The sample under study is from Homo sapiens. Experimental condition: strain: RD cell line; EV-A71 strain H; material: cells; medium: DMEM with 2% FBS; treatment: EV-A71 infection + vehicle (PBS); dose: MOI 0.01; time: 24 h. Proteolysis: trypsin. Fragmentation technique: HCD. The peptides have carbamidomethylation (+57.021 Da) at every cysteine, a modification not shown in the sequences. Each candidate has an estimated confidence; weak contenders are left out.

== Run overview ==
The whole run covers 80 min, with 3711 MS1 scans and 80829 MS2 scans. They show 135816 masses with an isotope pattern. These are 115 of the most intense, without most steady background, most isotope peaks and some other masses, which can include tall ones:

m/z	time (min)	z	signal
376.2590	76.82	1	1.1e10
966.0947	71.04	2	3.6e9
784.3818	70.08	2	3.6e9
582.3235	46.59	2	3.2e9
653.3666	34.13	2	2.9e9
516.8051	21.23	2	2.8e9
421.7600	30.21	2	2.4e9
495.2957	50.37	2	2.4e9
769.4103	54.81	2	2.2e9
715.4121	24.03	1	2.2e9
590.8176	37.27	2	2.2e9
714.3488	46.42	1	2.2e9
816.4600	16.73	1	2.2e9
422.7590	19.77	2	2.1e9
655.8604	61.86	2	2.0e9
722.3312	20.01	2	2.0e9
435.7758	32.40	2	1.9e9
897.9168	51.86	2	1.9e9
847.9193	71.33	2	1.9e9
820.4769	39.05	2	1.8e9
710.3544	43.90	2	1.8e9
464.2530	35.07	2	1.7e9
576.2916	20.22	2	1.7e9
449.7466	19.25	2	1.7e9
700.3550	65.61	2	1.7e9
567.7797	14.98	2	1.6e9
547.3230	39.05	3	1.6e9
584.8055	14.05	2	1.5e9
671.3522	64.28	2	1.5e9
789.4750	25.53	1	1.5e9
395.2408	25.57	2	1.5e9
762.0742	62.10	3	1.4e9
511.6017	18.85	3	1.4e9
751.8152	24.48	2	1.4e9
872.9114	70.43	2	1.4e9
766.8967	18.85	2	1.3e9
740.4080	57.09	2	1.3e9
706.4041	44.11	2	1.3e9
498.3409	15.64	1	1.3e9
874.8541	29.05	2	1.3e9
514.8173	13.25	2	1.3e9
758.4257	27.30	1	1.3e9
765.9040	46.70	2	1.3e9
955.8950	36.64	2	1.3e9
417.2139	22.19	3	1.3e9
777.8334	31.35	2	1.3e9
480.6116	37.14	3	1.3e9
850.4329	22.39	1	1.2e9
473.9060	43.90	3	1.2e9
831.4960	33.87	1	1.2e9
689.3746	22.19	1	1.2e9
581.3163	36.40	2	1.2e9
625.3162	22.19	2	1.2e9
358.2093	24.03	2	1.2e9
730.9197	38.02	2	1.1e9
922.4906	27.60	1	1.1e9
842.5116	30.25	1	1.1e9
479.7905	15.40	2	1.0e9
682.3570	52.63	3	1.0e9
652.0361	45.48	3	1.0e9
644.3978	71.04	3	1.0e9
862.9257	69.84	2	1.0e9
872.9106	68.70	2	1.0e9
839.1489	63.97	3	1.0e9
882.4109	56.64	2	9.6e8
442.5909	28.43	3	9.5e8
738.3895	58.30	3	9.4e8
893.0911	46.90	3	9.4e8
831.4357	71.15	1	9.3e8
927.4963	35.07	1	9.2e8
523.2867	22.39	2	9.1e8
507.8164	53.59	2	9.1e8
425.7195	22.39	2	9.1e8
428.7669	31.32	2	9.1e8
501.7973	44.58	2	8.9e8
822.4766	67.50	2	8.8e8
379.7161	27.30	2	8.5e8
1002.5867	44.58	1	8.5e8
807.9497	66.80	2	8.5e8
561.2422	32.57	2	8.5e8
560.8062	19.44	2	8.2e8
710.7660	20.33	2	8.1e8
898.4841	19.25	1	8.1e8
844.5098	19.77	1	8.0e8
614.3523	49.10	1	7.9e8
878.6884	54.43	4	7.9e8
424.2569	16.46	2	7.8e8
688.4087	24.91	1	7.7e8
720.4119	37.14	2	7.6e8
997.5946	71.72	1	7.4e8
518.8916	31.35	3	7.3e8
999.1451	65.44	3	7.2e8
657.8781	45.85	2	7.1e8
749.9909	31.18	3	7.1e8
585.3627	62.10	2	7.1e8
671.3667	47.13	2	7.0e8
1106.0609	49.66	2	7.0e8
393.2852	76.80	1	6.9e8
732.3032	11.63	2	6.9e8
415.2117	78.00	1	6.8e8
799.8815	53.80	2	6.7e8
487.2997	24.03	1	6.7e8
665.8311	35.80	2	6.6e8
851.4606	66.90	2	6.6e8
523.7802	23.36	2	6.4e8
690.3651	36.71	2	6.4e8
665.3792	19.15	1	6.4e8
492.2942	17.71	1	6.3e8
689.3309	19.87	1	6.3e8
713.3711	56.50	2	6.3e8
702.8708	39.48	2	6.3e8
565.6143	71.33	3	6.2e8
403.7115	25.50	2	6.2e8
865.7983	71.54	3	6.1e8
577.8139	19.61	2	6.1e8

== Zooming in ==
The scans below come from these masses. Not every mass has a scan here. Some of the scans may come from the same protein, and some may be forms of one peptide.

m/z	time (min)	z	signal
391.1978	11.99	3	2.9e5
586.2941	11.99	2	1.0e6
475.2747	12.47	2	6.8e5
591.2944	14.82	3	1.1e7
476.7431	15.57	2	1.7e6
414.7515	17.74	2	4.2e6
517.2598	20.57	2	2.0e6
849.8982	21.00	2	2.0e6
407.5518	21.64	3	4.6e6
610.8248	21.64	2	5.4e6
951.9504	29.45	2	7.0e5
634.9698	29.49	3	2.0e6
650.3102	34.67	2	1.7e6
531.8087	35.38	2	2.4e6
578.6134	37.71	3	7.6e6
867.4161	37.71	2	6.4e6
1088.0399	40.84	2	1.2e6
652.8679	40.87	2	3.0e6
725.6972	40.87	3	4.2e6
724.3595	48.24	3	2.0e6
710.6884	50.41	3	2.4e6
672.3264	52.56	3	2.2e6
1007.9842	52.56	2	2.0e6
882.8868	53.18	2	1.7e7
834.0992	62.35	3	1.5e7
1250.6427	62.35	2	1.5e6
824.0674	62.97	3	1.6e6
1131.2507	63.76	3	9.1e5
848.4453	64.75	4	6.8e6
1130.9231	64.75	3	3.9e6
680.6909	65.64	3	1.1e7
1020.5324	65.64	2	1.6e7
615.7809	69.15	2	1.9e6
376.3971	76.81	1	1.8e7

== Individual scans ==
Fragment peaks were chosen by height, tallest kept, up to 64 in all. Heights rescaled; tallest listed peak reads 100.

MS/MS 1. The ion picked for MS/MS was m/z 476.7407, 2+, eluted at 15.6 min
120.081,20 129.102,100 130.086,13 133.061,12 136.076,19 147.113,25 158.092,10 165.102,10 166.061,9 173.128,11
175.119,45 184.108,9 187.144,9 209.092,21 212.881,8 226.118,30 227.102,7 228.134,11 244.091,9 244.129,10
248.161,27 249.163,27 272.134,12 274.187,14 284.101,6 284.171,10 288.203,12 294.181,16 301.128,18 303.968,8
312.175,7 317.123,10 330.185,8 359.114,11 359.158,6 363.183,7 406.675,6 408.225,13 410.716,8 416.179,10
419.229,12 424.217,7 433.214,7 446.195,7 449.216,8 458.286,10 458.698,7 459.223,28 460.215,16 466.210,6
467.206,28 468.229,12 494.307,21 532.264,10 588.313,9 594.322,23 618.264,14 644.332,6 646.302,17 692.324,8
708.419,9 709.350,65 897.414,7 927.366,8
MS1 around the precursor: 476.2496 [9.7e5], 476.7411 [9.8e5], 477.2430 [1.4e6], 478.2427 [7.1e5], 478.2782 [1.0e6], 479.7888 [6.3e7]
Marked peaks: 129.10 (y1-H2O), 709.35 (y6), 226.12 (b2-H2O), 147.11 (y1), 594.32 (y5), 120.08 (Imm-F), 294.18 (y2), 130.09 (y1-NH3), 408.23 (y3), 419.23 (y7++), 468.23 (parent-NH3++), 244.13 (b2), 416.18 (internal N[Deamidated]SVN), 410.72 (y7-NH3++), 692.32 (y6-NH3), 227.10 (b2-NH3), 446.20 (b4), 359.16 (b3)
Candidate sequences:
* DKN[Deamidated]SVNFK, very strong, 99%
Source protein: X-ray repair cross-complementing protein 6 (XRCC6, P12956)

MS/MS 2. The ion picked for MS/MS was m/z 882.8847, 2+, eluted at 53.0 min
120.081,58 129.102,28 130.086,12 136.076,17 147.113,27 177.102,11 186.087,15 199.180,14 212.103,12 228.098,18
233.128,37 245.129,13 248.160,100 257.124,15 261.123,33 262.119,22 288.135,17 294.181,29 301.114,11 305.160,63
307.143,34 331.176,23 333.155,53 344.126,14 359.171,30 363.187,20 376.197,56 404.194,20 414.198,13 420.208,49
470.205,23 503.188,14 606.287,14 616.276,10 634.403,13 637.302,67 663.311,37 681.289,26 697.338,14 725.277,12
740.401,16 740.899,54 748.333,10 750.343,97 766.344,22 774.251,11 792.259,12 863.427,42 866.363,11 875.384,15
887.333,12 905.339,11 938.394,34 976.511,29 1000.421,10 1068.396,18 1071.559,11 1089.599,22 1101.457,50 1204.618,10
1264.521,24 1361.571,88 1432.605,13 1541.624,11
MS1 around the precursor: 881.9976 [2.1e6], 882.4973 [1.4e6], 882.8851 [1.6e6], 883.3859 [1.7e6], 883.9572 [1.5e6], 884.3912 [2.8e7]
Marked peaks: 1361.57 (y11), 637.30 (y5), 305.16 (a4), 120.08 (Imm-F), 376.20 (a5), 333.16 (b4), 1101.46 (y9), 938.39 (y8), 294.18 (y2), 129.10 (y1-H2O), 147.11 (y1), 681.29 (y11++), 1264.52 (y10), 766.34 (y6), 262.12 (internal GGF), 404.19 (b5), 136.08 (Imm-Y), 186.09 (b3), 344.13 (internal PMD), 1432.61 (y12), 725.28 (internal PYYGDE), 130.09 (y1-NH3), 748.33 (y6-H2O)
Candidate sequences:
* AGGFAPYYGDEPMDFK, very strong, 99%
Source protein: Collagen alpha-1(III) chain (COL3A1, P02461)

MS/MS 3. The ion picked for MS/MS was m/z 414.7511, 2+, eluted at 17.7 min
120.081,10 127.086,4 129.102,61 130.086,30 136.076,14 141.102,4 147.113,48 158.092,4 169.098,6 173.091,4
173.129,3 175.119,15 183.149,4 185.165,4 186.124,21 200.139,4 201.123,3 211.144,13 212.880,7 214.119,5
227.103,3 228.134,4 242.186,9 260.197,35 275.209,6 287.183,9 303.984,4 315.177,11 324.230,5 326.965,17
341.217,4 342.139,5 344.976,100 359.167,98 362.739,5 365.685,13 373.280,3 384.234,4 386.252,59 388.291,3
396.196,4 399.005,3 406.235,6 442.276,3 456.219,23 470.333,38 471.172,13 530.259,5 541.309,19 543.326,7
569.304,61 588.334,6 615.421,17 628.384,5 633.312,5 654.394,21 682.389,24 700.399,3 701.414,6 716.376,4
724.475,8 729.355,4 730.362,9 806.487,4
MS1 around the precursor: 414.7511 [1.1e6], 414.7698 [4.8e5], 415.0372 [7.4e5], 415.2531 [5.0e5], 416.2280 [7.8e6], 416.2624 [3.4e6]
Marked peaks: 359.17 (b3), 569.30 (b5), 129.10 (y1-H2O), 147.11 (y1), 470.33 (y4), 260.20 (y2), 130.09 (y1-NH3), 682.39 (b6), 456.22 (b4), 654.39 (a6), 541.31 (a5), 211.14 (internal PL), 242.19 (y2-H2O), 406.24 (parent-NH3++), 324.23 (internal PLL), 342.14 (b3-NH3), 183.15 (internal PL-CO), 373.28 (y3)
Candidate sequences:
* RSDPLLK, very strong, 98%
Source protein: Protocadherin gamma-C3 (PCDHGC3, Q9UN70)

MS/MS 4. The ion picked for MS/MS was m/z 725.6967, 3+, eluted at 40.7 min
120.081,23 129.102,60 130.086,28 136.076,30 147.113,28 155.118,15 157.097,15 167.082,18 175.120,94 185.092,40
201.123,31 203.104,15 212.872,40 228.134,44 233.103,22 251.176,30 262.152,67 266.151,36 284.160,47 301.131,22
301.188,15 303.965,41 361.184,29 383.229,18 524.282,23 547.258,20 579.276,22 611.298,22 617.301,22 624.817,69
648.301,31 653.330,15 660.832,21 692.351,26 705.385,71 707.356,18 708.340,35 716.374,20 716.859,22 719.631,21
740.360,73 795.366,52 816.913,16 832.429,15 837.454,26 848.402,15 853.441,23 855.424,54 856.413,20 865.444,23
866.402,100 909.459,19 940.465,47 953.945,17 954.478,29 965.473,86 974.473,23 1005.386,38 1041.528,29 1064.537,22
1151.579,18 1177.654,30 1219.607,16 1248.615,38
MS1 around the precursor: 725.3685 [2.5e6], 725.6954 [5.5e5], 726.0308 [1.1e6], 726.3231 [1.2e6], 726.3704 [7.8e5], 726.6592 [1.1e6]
Marked peaks: 175.12 (y1), 965.47 (y16-H2O++), 262.15 (y2), 855.42 (y7), 228.13 (b3), 136.08 (Imm-Y), 954.48 (y8), 692.35 (y6), 865.44 (y14++), 974.47 (y16++), 611.30 (b11++), 579.28 (y5), 1064.54 (y9-H2O), 660.83 (b12++), 547.26 (b10++), 816.91 (y13++), 1219.61 (y10)
Candidate sequences:
* GGLMSPHLYHQVYLTTDSR, very strong, 99%
Source protein: Protocadherin gamma-C3 (PCDHGC3, Q9UN70)
Likely also present: TTPSVVAFTADGER, charge 2, m/z 725.87; its peaks: 203.10 (b2), 361.18 (y3), 648.30 (y6), 795.37 (y7), 866.40 (y8), 1151.58 (y11)

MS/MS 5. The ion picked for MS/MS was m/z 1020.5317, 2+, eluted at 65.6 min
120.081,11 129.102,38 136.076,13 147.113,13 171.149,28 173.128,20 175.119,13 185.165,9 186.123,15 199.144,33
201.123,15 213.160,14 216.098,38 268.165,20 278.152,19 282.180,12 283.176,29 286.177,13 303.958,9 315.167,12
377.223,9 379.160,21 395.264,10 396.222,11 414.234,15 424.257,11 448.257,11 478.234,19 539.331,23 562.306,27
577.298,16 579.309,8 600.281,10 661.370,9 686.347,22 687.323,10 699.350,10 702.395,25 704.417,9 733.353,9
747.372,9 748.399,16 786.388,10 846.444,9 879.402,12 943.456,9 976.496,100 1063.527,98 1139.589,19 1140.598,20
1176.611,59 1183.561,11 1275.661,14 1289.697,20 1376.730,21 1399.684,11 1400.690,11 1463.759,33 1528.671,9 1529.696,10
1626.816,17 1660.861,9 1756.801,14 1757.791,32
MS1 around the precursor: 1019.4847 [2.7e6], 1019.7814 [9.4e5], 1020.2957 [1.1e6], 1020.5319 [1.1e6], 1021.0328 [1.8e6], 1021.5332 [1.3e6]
Marked peaks: 976.50 (y9), 1063.53 (y10), 1176.61 (y11), 129.10 (y1-H2O), 216.10 (internal SQ), 1463.76 (y14), 199.14 (b2), 171.15 (a2), 562.31 (y5), 379.16 (internal SQY), 1376.73 (y13), 173.13 (internal SL-CO), 268.17 (b3-H2O), 1289.70 (y12), 278.15 (y2), 1626.82 (y15), 577.30 (b5), 748.40 (y7), 201.12 (internal SL), 414.23 (b4), 286.18 (b3), 136.08 (Imm-Y), 147.11 (y1), 315.17 (internal VSQ), 396.22 (b4-H2O), 448.26 (y4), 600.28 (internal PMSVNA), 661.37 (y6), 377.22 (y3), 846.44 (b8-H2O), 733.35 (b7-H2O)
Candidate sequences:
* VVSQYSSLLSPMSVNAVMK, very strong, 99%
Source protein: T-complex protein 1 subunit delta (CCT4, P50991)

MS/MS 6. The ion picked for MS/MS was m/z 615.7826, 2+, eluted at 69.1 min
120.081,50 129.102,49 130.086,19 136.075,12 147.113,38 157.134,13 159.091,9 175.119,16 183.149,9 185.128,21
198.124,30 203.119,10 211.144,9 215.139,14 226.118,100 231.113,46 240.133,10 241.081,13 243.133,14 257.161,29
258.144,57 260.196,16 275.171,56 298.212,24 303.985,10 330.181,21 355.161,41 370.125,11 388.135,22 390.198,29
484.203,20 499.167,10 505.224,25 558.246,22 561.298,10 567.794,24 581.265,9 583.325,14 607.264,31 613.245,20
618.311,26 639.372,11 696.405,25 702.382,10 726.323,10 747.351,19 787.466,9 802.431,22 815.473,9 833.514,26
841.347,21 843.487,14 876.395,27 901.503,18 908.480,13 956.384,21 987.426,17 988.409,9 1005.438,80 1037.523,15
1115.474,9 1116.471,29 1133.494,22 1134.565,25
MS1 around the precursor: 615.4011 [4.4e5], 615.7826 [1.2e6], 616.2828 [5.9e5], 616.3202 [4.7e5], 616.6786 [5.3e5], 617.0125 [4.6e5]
Marked peaks: 226.12 (b2), 1005.44 (y8), 258.14 (y2-NH3), 275.17 (y2), 129.10 (y1-H2O), 355.16 (b3), 147.11 (y1), 607.26 (parent-NH3++), 198.12 (a2), 390.20 (y3), 257.16 (y2-H2O), 1116.47 (y9-NH3), 876.40 (y7), 618.31 (y5), 505.22 (y4), 558.25 (y9-H2O++), 388.14 (internal EEE), 1133.49 (y9), 956.38 (b8), 613.25 (b5), 484.20 (b4), 747.35 (y6), 130.09 (y1-NH3), 987.43 (y8-H2O), 215.14 (internal EL-CO), 243.13 (internal EL), 370.13 (internal EEE-H2O), 726.32 (b6), 1115.47 (y9-H2O), 988.41 (y8-NH3)
Candidate sequences:
* PQEEELDDQK, very strong, 99%
Source protein: X-ray repair cross-complementing protein 6 (XRCC6, P12956)

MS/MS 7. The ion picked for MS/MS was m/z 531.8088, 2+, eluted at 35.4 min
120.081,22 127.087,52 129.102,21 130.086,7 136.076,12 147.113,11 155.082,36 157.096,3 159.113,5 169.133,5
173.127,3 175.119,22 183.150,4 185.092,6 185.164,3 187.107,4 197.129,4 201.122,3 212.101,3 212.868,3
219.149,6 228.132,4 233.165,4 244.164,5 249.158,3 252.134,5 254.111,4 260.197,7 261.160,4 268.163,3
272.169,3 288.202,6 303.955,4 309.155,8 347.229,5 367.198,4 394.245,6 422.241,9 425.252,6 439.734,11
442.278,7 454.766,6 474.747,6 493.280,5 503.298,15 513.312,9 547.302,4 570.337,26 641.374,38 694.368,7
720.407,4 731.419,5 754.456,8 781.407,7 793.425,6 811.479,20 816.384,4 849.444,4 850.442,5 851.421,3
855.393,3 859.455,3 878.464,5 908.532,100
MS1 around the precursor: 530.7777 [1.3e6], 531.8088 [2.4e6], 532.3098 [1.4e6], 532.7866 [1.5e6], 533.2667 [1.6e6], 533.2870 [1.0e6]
Marked peaks: 908.53 (y10), 127.09 (a2), 641.37 (y7), 155.08 (b2), 570.34 (y6), 175.12 (y1), 811.48 (y9), 503.30 (y11++), 513.31 (y5), 422.24 (b5), 309.16 (b4), 754.46 (y8), 442.28 (y4), 394.25 (a5), 425.25 (y4-NH3), 454.77 (y10++), 288.20 (y2), 252.13 (b3), 493.28 (b6)
Candidate sequences:
* GPPGLAGAPGLR, very strong, 99%
Source protein: Collagen alpha-1(III) chain (COL3A1, P02461)

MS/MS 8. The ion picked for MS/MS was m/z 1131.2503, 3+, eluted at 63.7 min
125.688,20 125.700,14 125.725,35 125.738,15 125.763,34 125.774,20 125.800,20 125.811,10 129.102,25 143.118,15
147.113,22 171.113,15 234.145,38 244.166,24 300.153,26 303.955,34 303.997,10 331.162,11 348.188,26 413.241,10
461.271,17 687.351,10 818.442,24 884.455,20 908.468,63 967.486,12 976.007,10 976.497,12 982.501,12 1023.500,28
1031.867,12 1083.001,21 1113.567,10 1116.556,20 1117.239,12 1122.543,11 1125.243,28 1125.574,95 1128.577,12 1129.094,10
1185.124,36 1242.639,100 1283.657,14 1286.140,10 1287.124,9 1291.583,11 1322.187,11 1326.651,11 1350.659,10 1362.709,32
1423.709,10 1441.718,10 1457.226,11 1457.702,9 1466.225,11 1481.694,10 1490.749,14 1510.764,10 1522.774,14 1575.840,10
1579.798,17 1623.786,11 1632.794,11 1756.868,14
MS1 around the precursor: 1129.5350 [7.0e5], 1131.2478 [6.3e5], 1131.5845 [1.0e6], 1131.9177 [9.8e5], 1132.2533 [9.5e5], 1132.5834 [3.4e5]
Marked peaks: 1242.64 (b22++), 1125.57 (parent-NH3+++), 908.47 (y9), 234.15 (y2), 1185.12 (b21++), 1125.24 (parent-H2O+++), 1023.50 (y10), 348.19 (y3), 300.15 (b3), 129.10 (y1-H2O), 818.44 (y15++), 147.11 (y1), 1116.56 (b10), 461.27 (y4), 1579.80 (b29++), 143.12 (a2), 171.11 (b2), 1756.87 (b16), 1522.77 (b28++), 967.49 (y18-NH3++), 1128.58 (b20++), 331.16 (y3-NH3), 1466.23 (b27++), 1457.23 (b27-H2O++), 1286.14 (b23++), 976.01 (y18++), 413.24 (b4), 1423.71 (b13-H2O), 1441.72 (b13), 1457.70 (b27-NH3++)
Candidate sequences:
* GIEILTDMSRPVELSDRETLLN[Deamidated]SATTSLNSK, strong, 90%
Source protein: T-complex protein 1 subunit delta (CCT4, P50991)

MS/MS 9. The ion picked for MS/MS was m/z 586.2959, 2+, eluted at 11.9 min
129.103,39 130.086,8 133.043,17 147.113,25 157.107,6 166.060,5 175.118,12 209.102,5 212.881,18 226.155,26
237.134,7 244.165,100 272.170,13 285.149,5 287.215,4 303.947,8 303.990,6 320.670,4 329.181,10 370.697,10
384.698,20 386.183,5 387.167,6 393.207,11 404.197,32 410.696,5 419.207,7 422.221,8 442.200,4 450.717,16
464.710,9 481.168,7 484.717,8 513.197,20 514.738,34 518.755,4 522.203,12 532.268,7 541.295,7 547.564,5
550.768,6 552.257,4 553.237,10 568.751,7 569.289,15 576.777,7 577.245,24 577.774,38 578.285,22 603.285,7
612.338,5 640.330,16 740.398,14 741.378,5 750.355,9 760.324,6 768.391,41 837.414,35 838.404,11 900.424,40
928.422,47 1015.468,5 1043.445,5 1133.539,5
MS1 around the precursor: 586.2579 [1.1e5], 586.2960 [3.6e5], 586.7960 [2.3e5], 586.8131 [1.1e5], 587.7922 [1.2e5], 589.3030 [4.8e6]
Marked peaks: 244.17 (y2), 928.42 (b8), 768.39 (b7), 900.42 (a8), 129.10 (y1-H2O), 577.77 (parent-NH3++), 404.20 (y3), 226.16 (y2-H2O), 147.11 (y1), 384.70 (b7++), 133.04 (Imm-C(cam)), 640.33 (b6), 569.29 (b5), 740.40 (a7), 464.71 (b8++), 750.36 (y6), 422.22 (b4), 130.09 (y1-NH3), 541.30 (a5), 603.29 (y5), 387.17 (y3-NH3), 209.10 (internal HA), 1015.47 (y9), 386.18 (y3-H2O), 612.34 (a6), 285.15 (b5++), 552.26 (b5-NH3), 320.67 (b6++)
Candidate sequences:
* RGHAFAQCPK, very strong, 99%
Source protein: Zinc finger CCHC domain-containing protein 3 (ZCCHC3, Q9NUD5)

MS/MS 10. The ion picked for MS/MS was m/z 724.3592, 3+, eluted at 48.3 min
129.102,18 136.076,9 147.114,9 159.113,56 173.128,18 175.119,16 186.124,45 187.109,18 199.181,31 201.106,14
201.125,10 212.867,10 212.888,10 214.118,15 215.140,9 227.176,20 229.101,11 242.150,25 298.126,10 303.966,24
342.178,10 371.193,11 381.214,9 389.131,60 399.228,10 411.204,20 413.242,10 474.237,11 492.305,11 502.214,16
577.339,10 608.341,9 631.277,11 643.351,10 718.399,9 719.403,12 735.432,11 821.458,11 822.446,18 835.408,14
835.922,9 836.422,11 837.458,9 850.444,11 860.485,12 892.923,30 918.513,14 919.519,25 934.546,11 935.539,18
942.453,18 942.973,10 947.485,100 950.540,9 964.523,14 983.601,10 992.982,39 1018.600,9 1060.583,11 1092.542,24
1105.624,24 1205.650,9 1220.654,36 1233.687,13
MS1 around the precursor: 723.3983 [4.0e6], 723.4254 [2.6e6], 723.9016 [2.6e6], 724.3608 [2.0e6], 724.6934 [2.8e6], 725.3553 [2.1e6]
Marked peaks: 159.11 (a2), 992.98 (y16++), 892.92 (y14++), 187.11 (b2), 942.45 (y15++), 175.12 (y1), 835.41 (y13++), 136.08 (Imm-Y), 837.46 (y6), 950.54 (y7)
Candidate sequences:
* SVTVDSMDEEKIEEYLKR, strong, 90%
Source protein: Transcription initiation factor IIE subunit beta (GTF2E2, P29084)

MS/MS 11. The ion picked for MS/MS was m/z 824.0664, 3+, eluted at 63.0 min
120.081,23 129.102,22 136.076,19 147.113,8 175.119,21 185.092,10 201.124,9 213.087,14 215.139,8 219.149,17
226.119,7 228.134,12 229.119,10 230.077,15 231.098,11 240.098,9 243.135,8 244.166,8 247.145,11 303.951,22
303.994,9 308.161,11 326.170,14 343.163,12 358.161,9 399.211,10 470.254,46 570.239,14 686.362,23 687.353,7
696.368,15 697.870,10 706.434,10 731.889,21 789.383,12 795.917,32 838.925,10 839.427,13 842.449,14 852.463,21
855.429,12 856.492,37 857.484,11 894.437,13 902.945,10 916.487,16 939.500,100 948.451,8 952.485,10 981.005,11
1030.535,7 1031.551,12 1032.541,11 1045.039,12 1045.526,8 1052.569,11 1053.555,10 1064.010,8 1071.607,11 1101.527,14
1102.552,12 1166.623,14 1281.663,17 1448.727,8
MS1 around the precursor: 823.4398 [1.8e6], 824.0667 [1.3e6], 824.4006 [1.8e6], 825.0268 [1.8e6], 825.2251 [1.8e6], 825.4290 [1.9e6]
Marked peaks: 939.50 (y9), 470.25 (y9++), 686.36 (y6), 175.12 (y1), 1281.66 (y12), 326.17 (b3-H2O), 570.24 (b5-H2O), 1166.62 (y11), 213.09 (b2-H2O), 842.45 (y8), 343.16 (internal LN[Deamidated]N), 1052.57 (y10), 231.10 (b2), 697.87 (y13++), 399.21 (y3), 358.16 (internal IED), 1064.01 (y19++)
Candidate sequences:
* ETIEDVEEMLN[Deamidated]NLPGVTSVHSR, strong, 90%
* ETIEDVEEMLNN[Deamidated]LPGVTSVHSR, very weak, 10%
Source protein: 26S proteasome non-ATPase regulatory subunit 13 (PSMD13, Q9UNM6)

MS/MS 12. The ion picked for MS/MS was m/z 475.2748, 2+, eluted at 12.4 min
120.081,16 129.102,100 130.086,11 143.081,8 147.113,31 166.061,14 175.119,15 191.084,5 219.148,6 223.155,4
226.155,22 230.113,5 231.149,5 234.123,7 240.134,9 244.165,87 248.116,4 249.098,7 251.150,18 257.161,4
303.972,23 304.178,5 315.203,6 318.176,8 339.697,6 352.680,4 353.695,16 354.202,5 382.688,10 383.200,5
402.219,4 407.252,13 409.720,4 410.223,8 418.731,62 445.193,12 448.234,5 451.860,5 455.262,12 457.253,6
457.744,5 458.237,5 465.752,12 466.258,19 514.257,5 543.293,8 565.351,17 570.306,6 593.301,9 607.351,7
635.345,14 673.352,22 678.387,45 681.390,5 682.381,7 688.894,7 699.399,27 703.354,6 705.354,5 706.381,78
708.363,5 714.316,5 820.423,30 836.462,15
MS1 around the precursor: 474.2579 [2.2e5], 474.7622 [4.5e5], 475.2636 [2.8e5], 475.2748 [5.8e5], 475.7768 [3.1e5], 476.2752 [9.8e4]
Marked peaks: 129.10 (y1-H2O), 244.17 (y2), 706.38 (b6), 418.73 (y7++), 678.39 (a6), 147.11 (y1), 699.40 (y6), 226.16 (y2-H2O), 251.15 (b2), 353.70 (b6++), 836.46 (y7), 635.35 (b5), 407.25 (b3), 130.09 (y1-NH3), 543.29 (y5), 318.18 (b5++), 607.35 (a5), 315.20 (y3), 223.16 (a2), 402.22 (b7++)
Candidate sequences:
* IHRPMAPK, very strong, 99%
Source protein: CUE domain-containing protein 2 (CUEDC2, Q9H467)

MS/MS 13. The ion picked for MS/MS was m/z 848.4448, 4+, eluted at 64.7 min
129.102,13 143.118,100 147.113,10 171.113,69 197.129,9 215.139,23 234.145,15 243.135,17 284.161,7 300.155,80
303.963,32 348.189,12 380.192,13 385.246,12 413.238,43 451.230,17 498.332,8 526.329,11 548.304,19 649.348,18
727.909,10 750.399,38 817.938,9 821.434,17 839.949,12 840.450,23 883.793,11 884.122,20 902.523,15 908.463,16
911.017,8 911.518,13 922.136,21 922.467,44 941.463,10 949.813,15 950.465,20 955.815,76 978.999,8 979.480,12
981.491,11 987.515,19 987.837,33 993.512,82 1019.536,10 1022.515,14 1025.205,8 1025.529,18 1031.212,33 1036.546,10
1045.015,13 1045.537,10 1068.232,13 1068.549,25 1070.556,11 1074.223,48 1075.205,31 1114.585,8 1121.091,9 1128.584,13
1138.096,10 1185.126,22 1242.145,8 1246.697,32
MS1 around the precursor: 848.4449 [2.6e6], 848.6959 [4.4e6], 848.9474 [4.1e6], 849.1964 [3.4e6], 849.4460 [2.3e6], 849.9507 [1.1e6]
Against scan 8, the neutral mass is about 0.98 Da lighter. Shared peaks include scan 8's b3, b4, b20++, b21++, y1, y2, y3 and y9. Moved by the same mass, divided by the ion's charge: that scan's b22++ to 1242.15, y10 to 1022.52, y15++ to 817.94.
Marked peaks: 143.12 (a2), 993.51 (y27+++), 300.16 (b3), 955.82 (y26+++), 171.11 (b2), 1074.22 (y29+++), 922.47 (y25+++ isotope), 413.24 (b4), 750.40 (y7), 1031.21 (y28+++), 215.14 (internal LT), 1185.13 (b21++), 922.14 (y25+++), 884.12 (y24+++ isotope), 548.30 (y5), 649.35 (y6), 821.43 (y8), 243.14 (internal IE), 908.46 (y9), 234.15 (y2), 1022.52 (y10), 129.10 (y1-H2O), 1128.58 (b20++), 348.19 (y3), 385.25 (a4), 883.79 (y24+++), 526.33 (b5), 1138.10 (y21++), 147.11 (y1), 817.94 (y15++), 197.13 (internal PV), 498.33 (a5), 1242.15 (b22++)
Candidate sequences:
* GIEILTDMSRPVELSDRETLLNSATTSLNSK, very strong, 99%
Source protein: T-complex protein 1 subunit delta (CCT4, P50991)

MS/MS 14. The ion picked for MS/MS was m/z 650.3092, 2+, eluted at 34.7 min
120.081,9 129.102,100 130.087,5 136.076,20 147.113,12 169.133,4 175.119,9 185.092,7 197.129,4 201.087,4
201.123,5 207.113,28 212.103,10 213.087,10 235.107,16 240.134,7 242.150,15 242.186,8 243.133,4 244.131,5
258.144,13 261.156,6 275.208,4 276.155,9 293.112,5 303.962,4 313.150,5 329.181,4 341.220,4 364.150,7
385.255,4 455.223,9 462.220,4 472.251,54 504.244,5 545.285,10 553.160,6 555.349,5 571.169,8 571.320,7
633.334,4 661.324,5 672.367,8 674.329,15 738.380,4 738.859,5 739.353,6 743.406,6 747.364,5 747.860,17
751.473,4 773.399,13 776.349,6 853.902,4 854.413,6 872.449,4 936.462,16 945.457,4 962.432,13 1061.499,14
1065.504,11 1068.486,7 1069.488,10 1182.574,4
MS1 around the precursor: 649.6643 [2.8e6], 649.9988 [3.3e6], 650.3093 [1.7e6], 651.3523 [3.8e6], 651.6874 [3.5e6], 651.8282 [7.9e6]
Marked peaks: 207.11 (a2), 136.08 (Imm-Y), 235.11 (b2), 936.46 (y7), 674.33 (y5), 773.40 (y6), 1065.50 (y8), 545.29 (y4), 175.12 (y1), 364.15 (b3), 385.26 (y3)
Candidate sequences:
* AYEYVECPIR, very strong, 99%
Source protein: Holocytochrome c-type synthase (HCCS, P53701)

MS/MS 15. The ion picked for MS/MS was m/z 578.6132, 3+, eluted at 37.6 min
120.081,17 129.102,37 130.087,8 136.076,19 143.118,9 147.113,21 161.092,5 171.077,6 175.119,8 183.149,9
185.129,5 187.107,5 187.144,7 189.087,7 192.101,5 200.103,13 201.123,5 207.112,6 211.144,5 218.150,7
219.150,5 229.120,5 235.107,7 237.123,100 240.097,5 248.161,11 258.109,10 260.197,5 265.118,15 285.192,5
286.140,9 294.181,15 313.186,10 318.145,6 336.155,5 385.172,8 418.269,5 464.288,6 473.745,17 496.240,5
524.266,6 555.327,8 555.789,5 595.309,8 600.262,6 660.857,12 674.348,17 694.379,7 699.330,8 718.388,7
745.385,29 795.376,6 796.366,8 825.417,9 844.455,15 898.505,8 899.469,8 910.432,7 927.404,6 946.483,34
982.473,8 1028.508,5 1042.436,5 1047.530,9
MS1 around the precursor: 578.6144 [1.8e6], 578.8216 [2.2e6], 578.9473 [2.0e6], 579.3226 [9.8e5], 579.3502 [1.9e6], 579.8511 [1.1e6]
Marked peaks: 237.12 (a2), 129.10 (y1-H2O), 946.48 (y8), 147.11 (y1), 136.08 (Imm-Y), 120.08 (Imm-F), 473.75 (y8++), 265.12 (b2), 248.16 (y2), 1047.53 (y9), 555.33 (y5), 130.09 (y1-NH3), 699.33 (internal PMYHAV), 718.39 (y6), 235.11 (internal SF), 189.09 (internal ST), 318.15 (internal TSF-H2O), 207.11 (internal SF-CO), 600.26 (internal PMYHA), 171.08 (internal ST-H2O), 524.27 (y9++), 336.16 (internal TSF), 418.27 (y4), 161.09 (internal ST-CO), 201.12 (y4-NH3++)
Candidate sequences:
* TYSTSFTPMYHAVTK, very strong, 99%
Source protein: Glutathione reductase, mitochondrial (GSR, P00390)

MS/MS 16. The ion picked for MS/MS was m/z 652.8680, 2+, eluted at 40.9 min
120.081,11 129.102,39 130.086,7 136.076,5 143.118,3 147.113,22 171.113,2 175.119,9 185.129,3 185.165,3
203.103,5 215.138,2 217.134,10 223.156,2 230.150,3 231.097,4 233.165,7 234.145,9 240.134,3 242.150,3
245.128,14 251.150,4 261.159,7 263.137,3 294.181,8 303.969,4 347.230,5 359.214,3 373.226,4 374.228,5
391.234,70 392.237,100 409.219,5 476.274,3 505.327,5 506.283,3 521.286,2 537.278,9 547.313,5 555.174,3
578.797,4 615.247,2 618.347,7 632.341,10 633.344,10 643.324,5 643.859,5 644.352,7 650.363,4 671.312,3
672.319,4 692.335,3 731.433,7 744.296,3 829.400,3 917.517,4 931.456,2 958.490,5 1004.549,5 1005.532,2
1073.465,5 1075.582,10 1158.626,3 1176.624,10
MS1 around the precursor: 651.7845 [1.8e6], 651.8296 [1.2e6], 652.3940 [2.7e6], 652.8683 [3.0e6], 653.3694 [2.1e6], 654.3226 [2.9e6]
Marked peaks: 129.10 (y1-H2O), 147.11 (y1), 1176.62 (y11), 1075.58 (y10), 234.15 (y2), 618.35 (y6), 731.43 (y7), 130.09 (y1-NH3), 644.35 (parent-NH3++), 1004.55 (y9), 958.49 (b9), 547.31 (y5), 347.23 (y3), 643.86 (parent-H2O++), 917.52 (y8), 230.15 (b2), 476.27 (y4), 1158.63 (b11)
Candidate sequences:
* KTASWLAAELSK, very strong, 99%
Source protein: ATP-dependent RNA helicase DDX19A (DDX19A, Q9NUU7) (or a close relative)

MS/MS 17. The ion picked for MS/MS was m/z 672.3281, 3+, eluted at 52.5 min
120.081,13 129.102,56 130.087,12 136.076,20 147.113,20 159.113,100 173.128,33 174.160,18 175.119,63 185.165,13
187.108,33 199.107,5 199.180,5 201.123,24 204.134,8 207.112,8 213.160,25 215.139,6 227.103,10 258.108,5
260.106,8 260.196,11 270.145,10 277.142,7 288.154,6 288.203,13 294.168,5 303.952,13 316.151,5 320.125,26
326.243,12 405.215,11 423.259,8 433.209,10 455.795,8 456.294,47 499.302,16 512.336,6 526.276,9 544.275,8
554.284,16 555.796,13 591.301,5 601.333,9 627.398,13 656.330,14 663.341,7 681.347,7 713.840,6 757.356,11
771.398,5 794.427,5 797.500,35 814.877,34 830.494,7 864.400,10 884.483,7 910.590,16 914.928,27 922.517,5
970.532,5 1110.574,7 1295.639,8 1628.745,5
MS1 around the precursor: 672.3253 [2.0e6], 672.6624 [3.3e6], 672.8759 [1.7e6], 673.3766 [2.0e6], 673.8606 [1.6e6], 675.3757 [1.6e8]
Compared with scan 10, the neutral mass is about 156.09 Da lighter. Shared peaks include that scan's b2. Moved by the same mass, divided by the ion's charge: that scan's y13++ to 757.36 (y12++ here), y14++ to 814.88 (y13++ here), y15++ to 864.40 (y14++ here), y16++ to 914.93 (y15++ here).
Marked peaks: 159.11 (a2), 129.10 (y1-H2O), 814.88 (y13++), 187.11 (b2), 914.93 (y15++), 136.08 (Imm-Y), 147.11 (y1), 130.09 (y1-NH3), 260.20 (y2), 757.36 (y12++), 864.40 (y14++), 270.15 (b3-H2O), 1295.64 (y10), 423.26 (y3), 663.34 (y5-H2O), 681.35 (y5), 288.15 (b3), 713.84 (y11++), 794.43 (y6), 1628.75 (y13), 922.52 (y7), 316.15 (internal TVD)
Candidate sequences:
* SVTVDSMDEEKIEEYLK, very strong, 99%
Source protein: Transcription initiation factor IIE subunit beta (GTF2E2, P29084)

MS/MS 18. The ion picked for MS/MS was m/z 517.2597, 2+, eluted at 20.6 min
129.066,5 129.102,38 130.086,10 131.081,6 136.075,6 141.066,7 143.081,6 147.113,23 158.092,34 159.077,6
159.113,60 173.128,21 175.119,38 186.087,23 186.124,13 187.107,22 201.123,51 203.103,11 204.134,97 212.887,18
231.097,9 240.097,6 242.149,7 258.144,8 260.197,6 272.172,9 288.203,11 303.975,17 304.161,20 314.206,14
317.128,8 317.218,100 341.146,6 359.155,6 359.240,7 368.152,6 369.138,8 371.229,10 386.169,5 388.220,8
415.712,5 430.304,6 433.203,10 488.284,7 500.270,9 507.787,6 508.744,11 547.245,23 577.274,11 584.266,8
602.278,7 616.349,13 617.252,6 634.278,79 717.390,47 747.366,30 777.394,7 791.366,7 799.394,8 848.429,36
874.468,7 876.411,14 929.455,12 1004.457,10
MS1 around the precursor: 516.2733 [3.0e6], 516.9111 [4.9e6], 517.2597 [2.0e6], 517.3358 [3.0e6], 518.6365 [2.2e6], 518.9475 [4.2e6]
Marked peaks: 717.39 (y6), 175.12 (y1), 848.43 (y7), 158.09 (a2), 186.09 (b2), 508.74 (parent-NH3++), 288.20 (y2), 317.13 (b3), 488.28 (y4), 359.24 (y3), 341.15 (internal TQE-H2O), 359.16 (internal TQE), 415.71 (y7-H2O++)
Candidate sequences:
* NAMTQEAIR, very strong, 99%
Source protein: Transcription elongation factor A protein 3 (TCEA3, O75764)

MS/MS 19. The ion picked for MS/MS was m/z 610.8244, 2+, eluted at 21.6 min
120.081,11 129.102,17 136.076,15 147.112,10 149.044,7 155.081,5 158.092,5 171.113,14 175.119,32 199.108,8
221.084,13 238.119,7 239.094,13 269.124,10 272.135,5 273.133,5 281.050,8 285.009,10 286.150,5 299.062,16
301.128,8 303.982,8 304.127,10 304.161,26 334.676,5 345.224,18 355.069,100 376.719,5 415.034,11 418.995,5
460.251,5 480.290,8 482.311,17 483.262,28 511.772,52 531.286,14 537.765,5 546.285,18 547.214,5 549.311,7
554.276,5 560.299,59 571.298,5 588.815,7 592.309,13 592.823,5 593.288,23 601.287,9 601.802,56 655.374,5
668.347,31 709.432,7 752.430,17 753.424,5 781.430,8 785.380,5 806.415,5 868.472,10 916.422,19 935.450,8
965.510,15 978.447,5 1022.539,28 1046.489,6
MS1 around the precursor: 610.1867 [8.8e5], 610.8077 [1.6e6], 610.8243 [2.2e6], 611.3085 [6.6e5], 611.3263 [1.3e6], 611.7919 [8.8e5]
Marked peaks: 560.30 (y11++), 511.77 (y10++), 175.12 (y1), 668.35 (y6), 483.26 (y9++), 1022.54 (y10), 345.22 (y3), 965.51 (y9), 531.29 (y5), 171.11 (a2), 199.11 (b2), 781.43 (y7), 238.12 (b3-H2O), 334.68 (y6++), 460.25 (y4), 158.09 (y1-NH3)
Candidate sequences:
* TPGPSLHADAVR, very strong, 99%
Source protein: Protocadherin gamma-C3 (PCDHGC3, Q9UN70)
Likely also present: EREQELFNR, charge 2, m/z 610.81; its peaks: 286.15 (b2), 549.31 (y4), 785.38 (b6), 806.42 (y6), 1046.49 (b8)

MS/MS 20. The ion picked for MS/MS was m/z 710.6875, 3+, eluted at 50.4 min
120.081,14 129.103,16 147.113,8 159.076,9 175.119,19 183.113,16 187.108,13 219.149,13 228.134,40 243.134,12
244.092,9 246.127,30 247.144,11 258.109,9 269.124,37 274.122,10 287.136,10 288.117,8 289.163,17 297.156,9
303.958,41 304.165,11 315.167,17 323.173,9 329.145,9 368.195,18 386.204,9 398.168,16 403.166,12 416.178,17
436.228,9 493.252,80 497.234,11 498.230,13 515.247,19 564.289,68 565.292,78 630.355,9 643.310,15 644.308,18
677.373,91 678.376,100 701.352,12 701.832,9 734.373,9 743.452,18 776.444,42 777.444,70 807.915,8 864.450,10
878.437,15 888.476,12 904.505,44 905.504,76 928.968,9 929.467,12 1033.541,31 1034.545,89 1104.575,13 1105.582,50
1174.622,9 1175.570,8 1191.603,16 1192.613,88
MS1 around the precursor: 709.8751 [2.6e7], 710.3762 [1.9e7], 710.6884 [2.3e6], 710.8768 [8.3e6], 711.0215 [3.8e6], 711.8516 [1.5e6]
Marked peaks: none made
Candidate sequences: unassigned
Part of the spectrum fits: GAVSAEQVIAGFNR, charge 2, m/z 709.88; its peaks: 175.12 (y1), 228.13 (b3), 289.16 (y2), 315.17 (b4), 386.20 (b5), 436.23 (y3), 493.25 (y4), 515.25 (b6), 564.29 (y5), 677.37 (y6), 776.44 (y7), 904.51 (y8), 1033.54 (y9), 1104.58 (y10)

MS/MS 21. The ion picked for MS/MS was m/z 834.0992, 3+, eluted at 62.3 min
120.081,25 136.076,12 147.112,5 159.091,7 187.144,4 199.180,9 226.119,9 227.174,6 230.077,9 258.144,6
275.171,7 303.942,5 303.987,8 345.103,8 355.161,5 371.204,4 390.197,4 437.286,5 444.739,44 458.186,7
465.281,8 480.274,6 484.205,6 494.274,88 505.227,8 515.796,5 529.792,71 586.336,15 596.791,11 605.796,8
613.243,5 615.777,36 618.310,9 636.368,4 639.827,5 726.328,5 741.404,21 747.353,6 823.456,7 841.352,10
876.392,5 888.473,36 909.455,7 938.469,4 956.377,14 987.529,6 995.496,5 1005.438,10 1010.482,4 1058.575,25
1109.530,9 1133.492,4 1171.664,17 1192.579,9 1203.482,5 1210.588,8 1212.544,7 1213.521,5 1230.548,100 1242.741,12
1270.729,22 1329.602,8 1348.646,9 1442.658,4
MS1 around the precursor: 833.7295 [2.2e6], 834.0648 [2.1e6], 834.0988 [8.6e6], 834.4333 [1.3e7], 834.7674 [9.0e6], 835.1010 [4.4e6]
Relative to scan 6, this peptide measures about 1269.73 Da heavier. Recurring here: scan 6's y2, y3, y4, y5, y6, y7, y8 and y9.
Marked peaks: 1230.55 (y10), 494.27 (b8++), 529.79 (b9++), 444.74 (b7++), 615.78 (y10++), 888.47 (b7), 1058.58 (b9), 120.08 (Imm-F), 1270.73 (b11), 741.40 (b6), 1171.66 (b10), 586.34 (b10++), 136.08 (Imm-Y), 1242.74 (a11), 1005.44 (y8), 618.31 (y5), 226.12 (internal PQ), 505.23 (y4), 1329.60 (y11), 1212.54 (y10-H2O), 275.17 (y2), 987.53 (b8), 484.21 (internal PQEE), 258.14 (y2-NH3), 747.35 (y6), 876.39 (y7), 613.24 (internal PQEEE), 1213.52 (y10-NH3), 147.11 (y1), 726.33 (internal PQEEEL), 355.16 (internal PQE), 371.20 (b6++), 1133.49 (y9), 390.20 (y3)
Candidate sequences:
* RNIPPYFVALVPQEEELDDQK, very strong, 99%
Source protein: X-ray repair cross-complementing protein 6 (XRCC6, P12956)

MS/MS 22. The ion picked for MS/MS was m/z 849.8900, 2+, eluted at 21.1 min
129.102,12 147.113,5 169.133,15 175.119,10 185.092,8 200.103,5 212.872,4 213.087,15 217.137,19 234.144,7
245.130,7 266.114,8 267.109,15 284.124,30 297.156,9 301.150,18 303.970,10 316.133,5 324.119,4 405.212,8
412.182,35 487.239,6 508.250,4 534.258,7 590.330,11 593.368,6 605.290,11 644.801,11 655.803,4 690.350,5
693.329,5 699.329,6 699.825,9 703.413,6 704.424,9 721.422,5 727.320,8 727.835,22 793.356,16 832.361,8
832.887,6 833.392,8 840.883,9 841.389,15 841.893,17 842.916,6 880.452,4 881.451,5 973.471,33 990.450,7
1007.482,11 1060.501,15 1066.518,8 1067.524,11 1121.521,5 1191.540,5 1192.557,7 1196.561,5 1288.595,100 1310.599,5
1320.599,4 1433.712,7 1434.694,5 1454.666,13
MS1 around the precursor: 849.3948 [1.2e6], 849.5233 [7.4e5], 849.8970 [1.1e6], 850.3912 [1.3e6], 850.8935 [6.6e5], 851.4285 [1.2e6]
Marked peaks: 727.84 (y14++), 217.14 (a2), 841.89 (parent-NH3++ isotope), 793.36 (y15++), 841.39 (parent-NH3++), 1454.67 (y14), 129.10 (y1-H2O), 605.29 (y6), 699.83 (y13++ isotope), 840.88 (parent-H2O++), 405.21 (y4), 1066.52 (y10), 534.26 (y5), 245.13 (b2), 234.14 (y2), 699.33 (y13++), 147.11 (y1), 1310.60 (y12), 880.45 (y8), 655.80 (y12++)
Candidate sequences:
* LMGSN[Deamidated]EGEFKAEGNSK, moderate, 65%
Source protein: Collagen alpha-1(III) chain (COL3A1, P02461), if the peptide is right

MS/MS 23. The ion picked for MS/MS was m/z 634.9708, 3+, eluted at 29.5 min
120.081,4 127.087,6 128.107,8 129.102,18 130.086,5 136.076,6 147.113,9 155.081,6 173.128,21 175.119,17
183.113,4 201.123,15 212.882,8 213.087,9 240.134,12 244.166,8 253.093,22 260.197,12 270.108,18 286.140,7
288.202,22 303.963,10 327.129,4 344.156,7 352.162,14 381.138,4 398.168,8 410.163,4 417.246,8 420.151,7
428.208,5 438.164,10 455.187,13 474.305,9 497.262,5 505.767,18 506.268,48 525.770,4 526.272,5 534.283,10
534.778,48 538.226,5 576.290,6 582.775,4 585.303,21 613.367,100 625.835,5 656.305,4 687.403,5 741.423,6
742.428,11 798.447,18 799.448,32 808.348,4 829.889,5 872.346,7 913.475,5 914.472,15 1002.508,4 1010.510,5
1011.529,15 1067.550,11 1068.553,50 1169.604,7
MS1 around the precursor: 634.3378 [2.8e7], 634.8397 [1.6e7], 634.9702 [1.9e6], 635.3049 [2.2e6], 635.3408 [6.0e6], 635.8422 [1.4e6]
Marked peaks: 253.09 (b2), 129.10 (y1-H2O), 352.16 (b3), 260.20 (y2), 147.11 (y1), 687.40 (y6), 130.09 (y1-NH3), 1002.51 (y9), 120.08 (Imm-F)
Candidate sequences:
* DHVFLCEGEEPKSDLK, strong, 90%
Source protein: Jupiter microtubule associated homolog 2 (JPT2, Q9H910)

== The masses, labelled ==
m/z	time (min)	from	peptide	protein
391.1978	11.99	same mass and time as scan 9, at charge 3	RGHAFAQCPK	ZCCHC3
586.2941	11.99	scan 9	RGHAFAQCPK	ZCCHC3
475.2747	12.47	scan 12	IHRPMAPK	CUEDC2
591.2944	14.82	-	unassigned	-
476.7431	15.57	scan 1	DKN[Deamidated]SVNFK	XRCC6
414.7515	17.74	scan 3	RSDPLLK	PCDHGC3
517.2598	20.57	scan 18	NAMTQEAIR	TCEA3
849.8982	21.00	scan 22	LMGSN[Deamidated]EGEFKAEGNSK (uncertain)	COL3A1, if the peptide is right
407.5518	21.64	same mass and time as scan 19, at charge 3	TPGPSLHADAVR	PCDHGC3
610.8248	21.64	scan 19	TPGPSLHADAVR	PCDHGC3
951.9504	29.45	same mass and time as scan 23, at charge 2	DHVFLCEGEEPKSDLK	JPT2
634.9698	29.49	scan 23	DHVFLCEGEEPKSDLK	JPT2
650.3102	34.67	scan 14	AYEYVECPIR	HCCS
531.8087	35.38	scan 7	GPPGLAGAPGLR	COL3A1
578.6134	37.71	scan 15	TYSTSFTPMYHAVTK	GSR
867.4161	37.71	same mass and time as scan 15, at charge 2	TYSTSFTPMYHAVTK	GSR
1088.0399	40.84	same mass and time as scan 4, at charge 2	GGLMSPHLYHQVYLTTDSR	PCDHGC3
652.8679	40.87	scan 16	KTASWLAAELSK	DDX19A (or a close relative)
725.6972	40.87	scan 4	GGLMSPHLYHQVYLTTDSR	PCDHGC3
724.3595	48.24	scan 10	SVTVDSMDEEKIEEYLKR	GTF2E2
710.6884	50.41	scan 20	unassigned	-
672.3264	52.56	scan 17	SVTVDSMDEEKIEEYLK	GTF2E2
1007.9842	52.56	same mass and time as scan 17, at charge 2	SVTVDSMDEEKIEEYLK	GTF2E2
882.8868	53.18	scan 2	AGGFAPYYGDEPMDFK	COL3A1
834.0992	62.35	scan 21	RNIPPYFVALVPQEEELDDQK	XRCC6
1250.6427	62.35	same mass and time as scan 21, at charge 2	RNIPPYFVALVPQEEELDDQK	XRCC6
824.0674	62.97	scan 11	ETIEDVEEMLN[Deamidated]NLPGVTSVHSR (site uncertain)	PSMD13
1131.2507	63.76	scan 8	GIEILTDMSRPVELSDRETLLN[Deamidated]SATTSLNSK	CCT4
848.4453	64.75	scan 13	GIEILTDMSRPVELSDRETLLNSATTSLNSK	CCT4
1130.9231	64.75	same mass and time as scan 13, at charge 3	GIEILTDMSRPVELSDRETLLNSATTSLNSK	CCT4
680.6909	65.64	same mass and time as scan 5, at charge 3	VVSQYSSLLSPMSVNAVMK	CCT4
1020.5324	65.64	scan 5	VVSQYSSLLSPMSVNAVMK	CCT4
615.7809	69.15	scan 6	PQEEELDDQK	XRCC6
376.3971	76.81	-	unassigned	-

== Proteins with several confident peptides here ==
- Scans 1, 6 and 21: 3 peptides of X-ray repair cross-complementing protein 6 (XRCC6, P12956). These scans cover residues 93-100 and 404-424 of its 609 residues.
- Scans 2 and 7: 2 peptides of Collagen alpha-1(III) chain (COL3A1, P02461). These scans cover residues 684-695 and 1213-1228 of its 1466 residues. Scan 22 may belong here too.
- Scans 3, 4 and 19: 3 peptides of Protocadherin gamma-C3 (PCDHGC3, Q9UN70). These scans cover residues 737-774 of its 934 residues.
- Scans 5, 8 and 13: 2 peptides of T-complex protein 1 subunit delta (CCT4, P50991). These scans cover residues 144-193 of its 539 residues.
- Scans 10 and 17: 2 peptides of Transcription initiation factor IIE subunit beta (GTF2E2, P29084). These scans cover residues 222-239 of its 291 residues.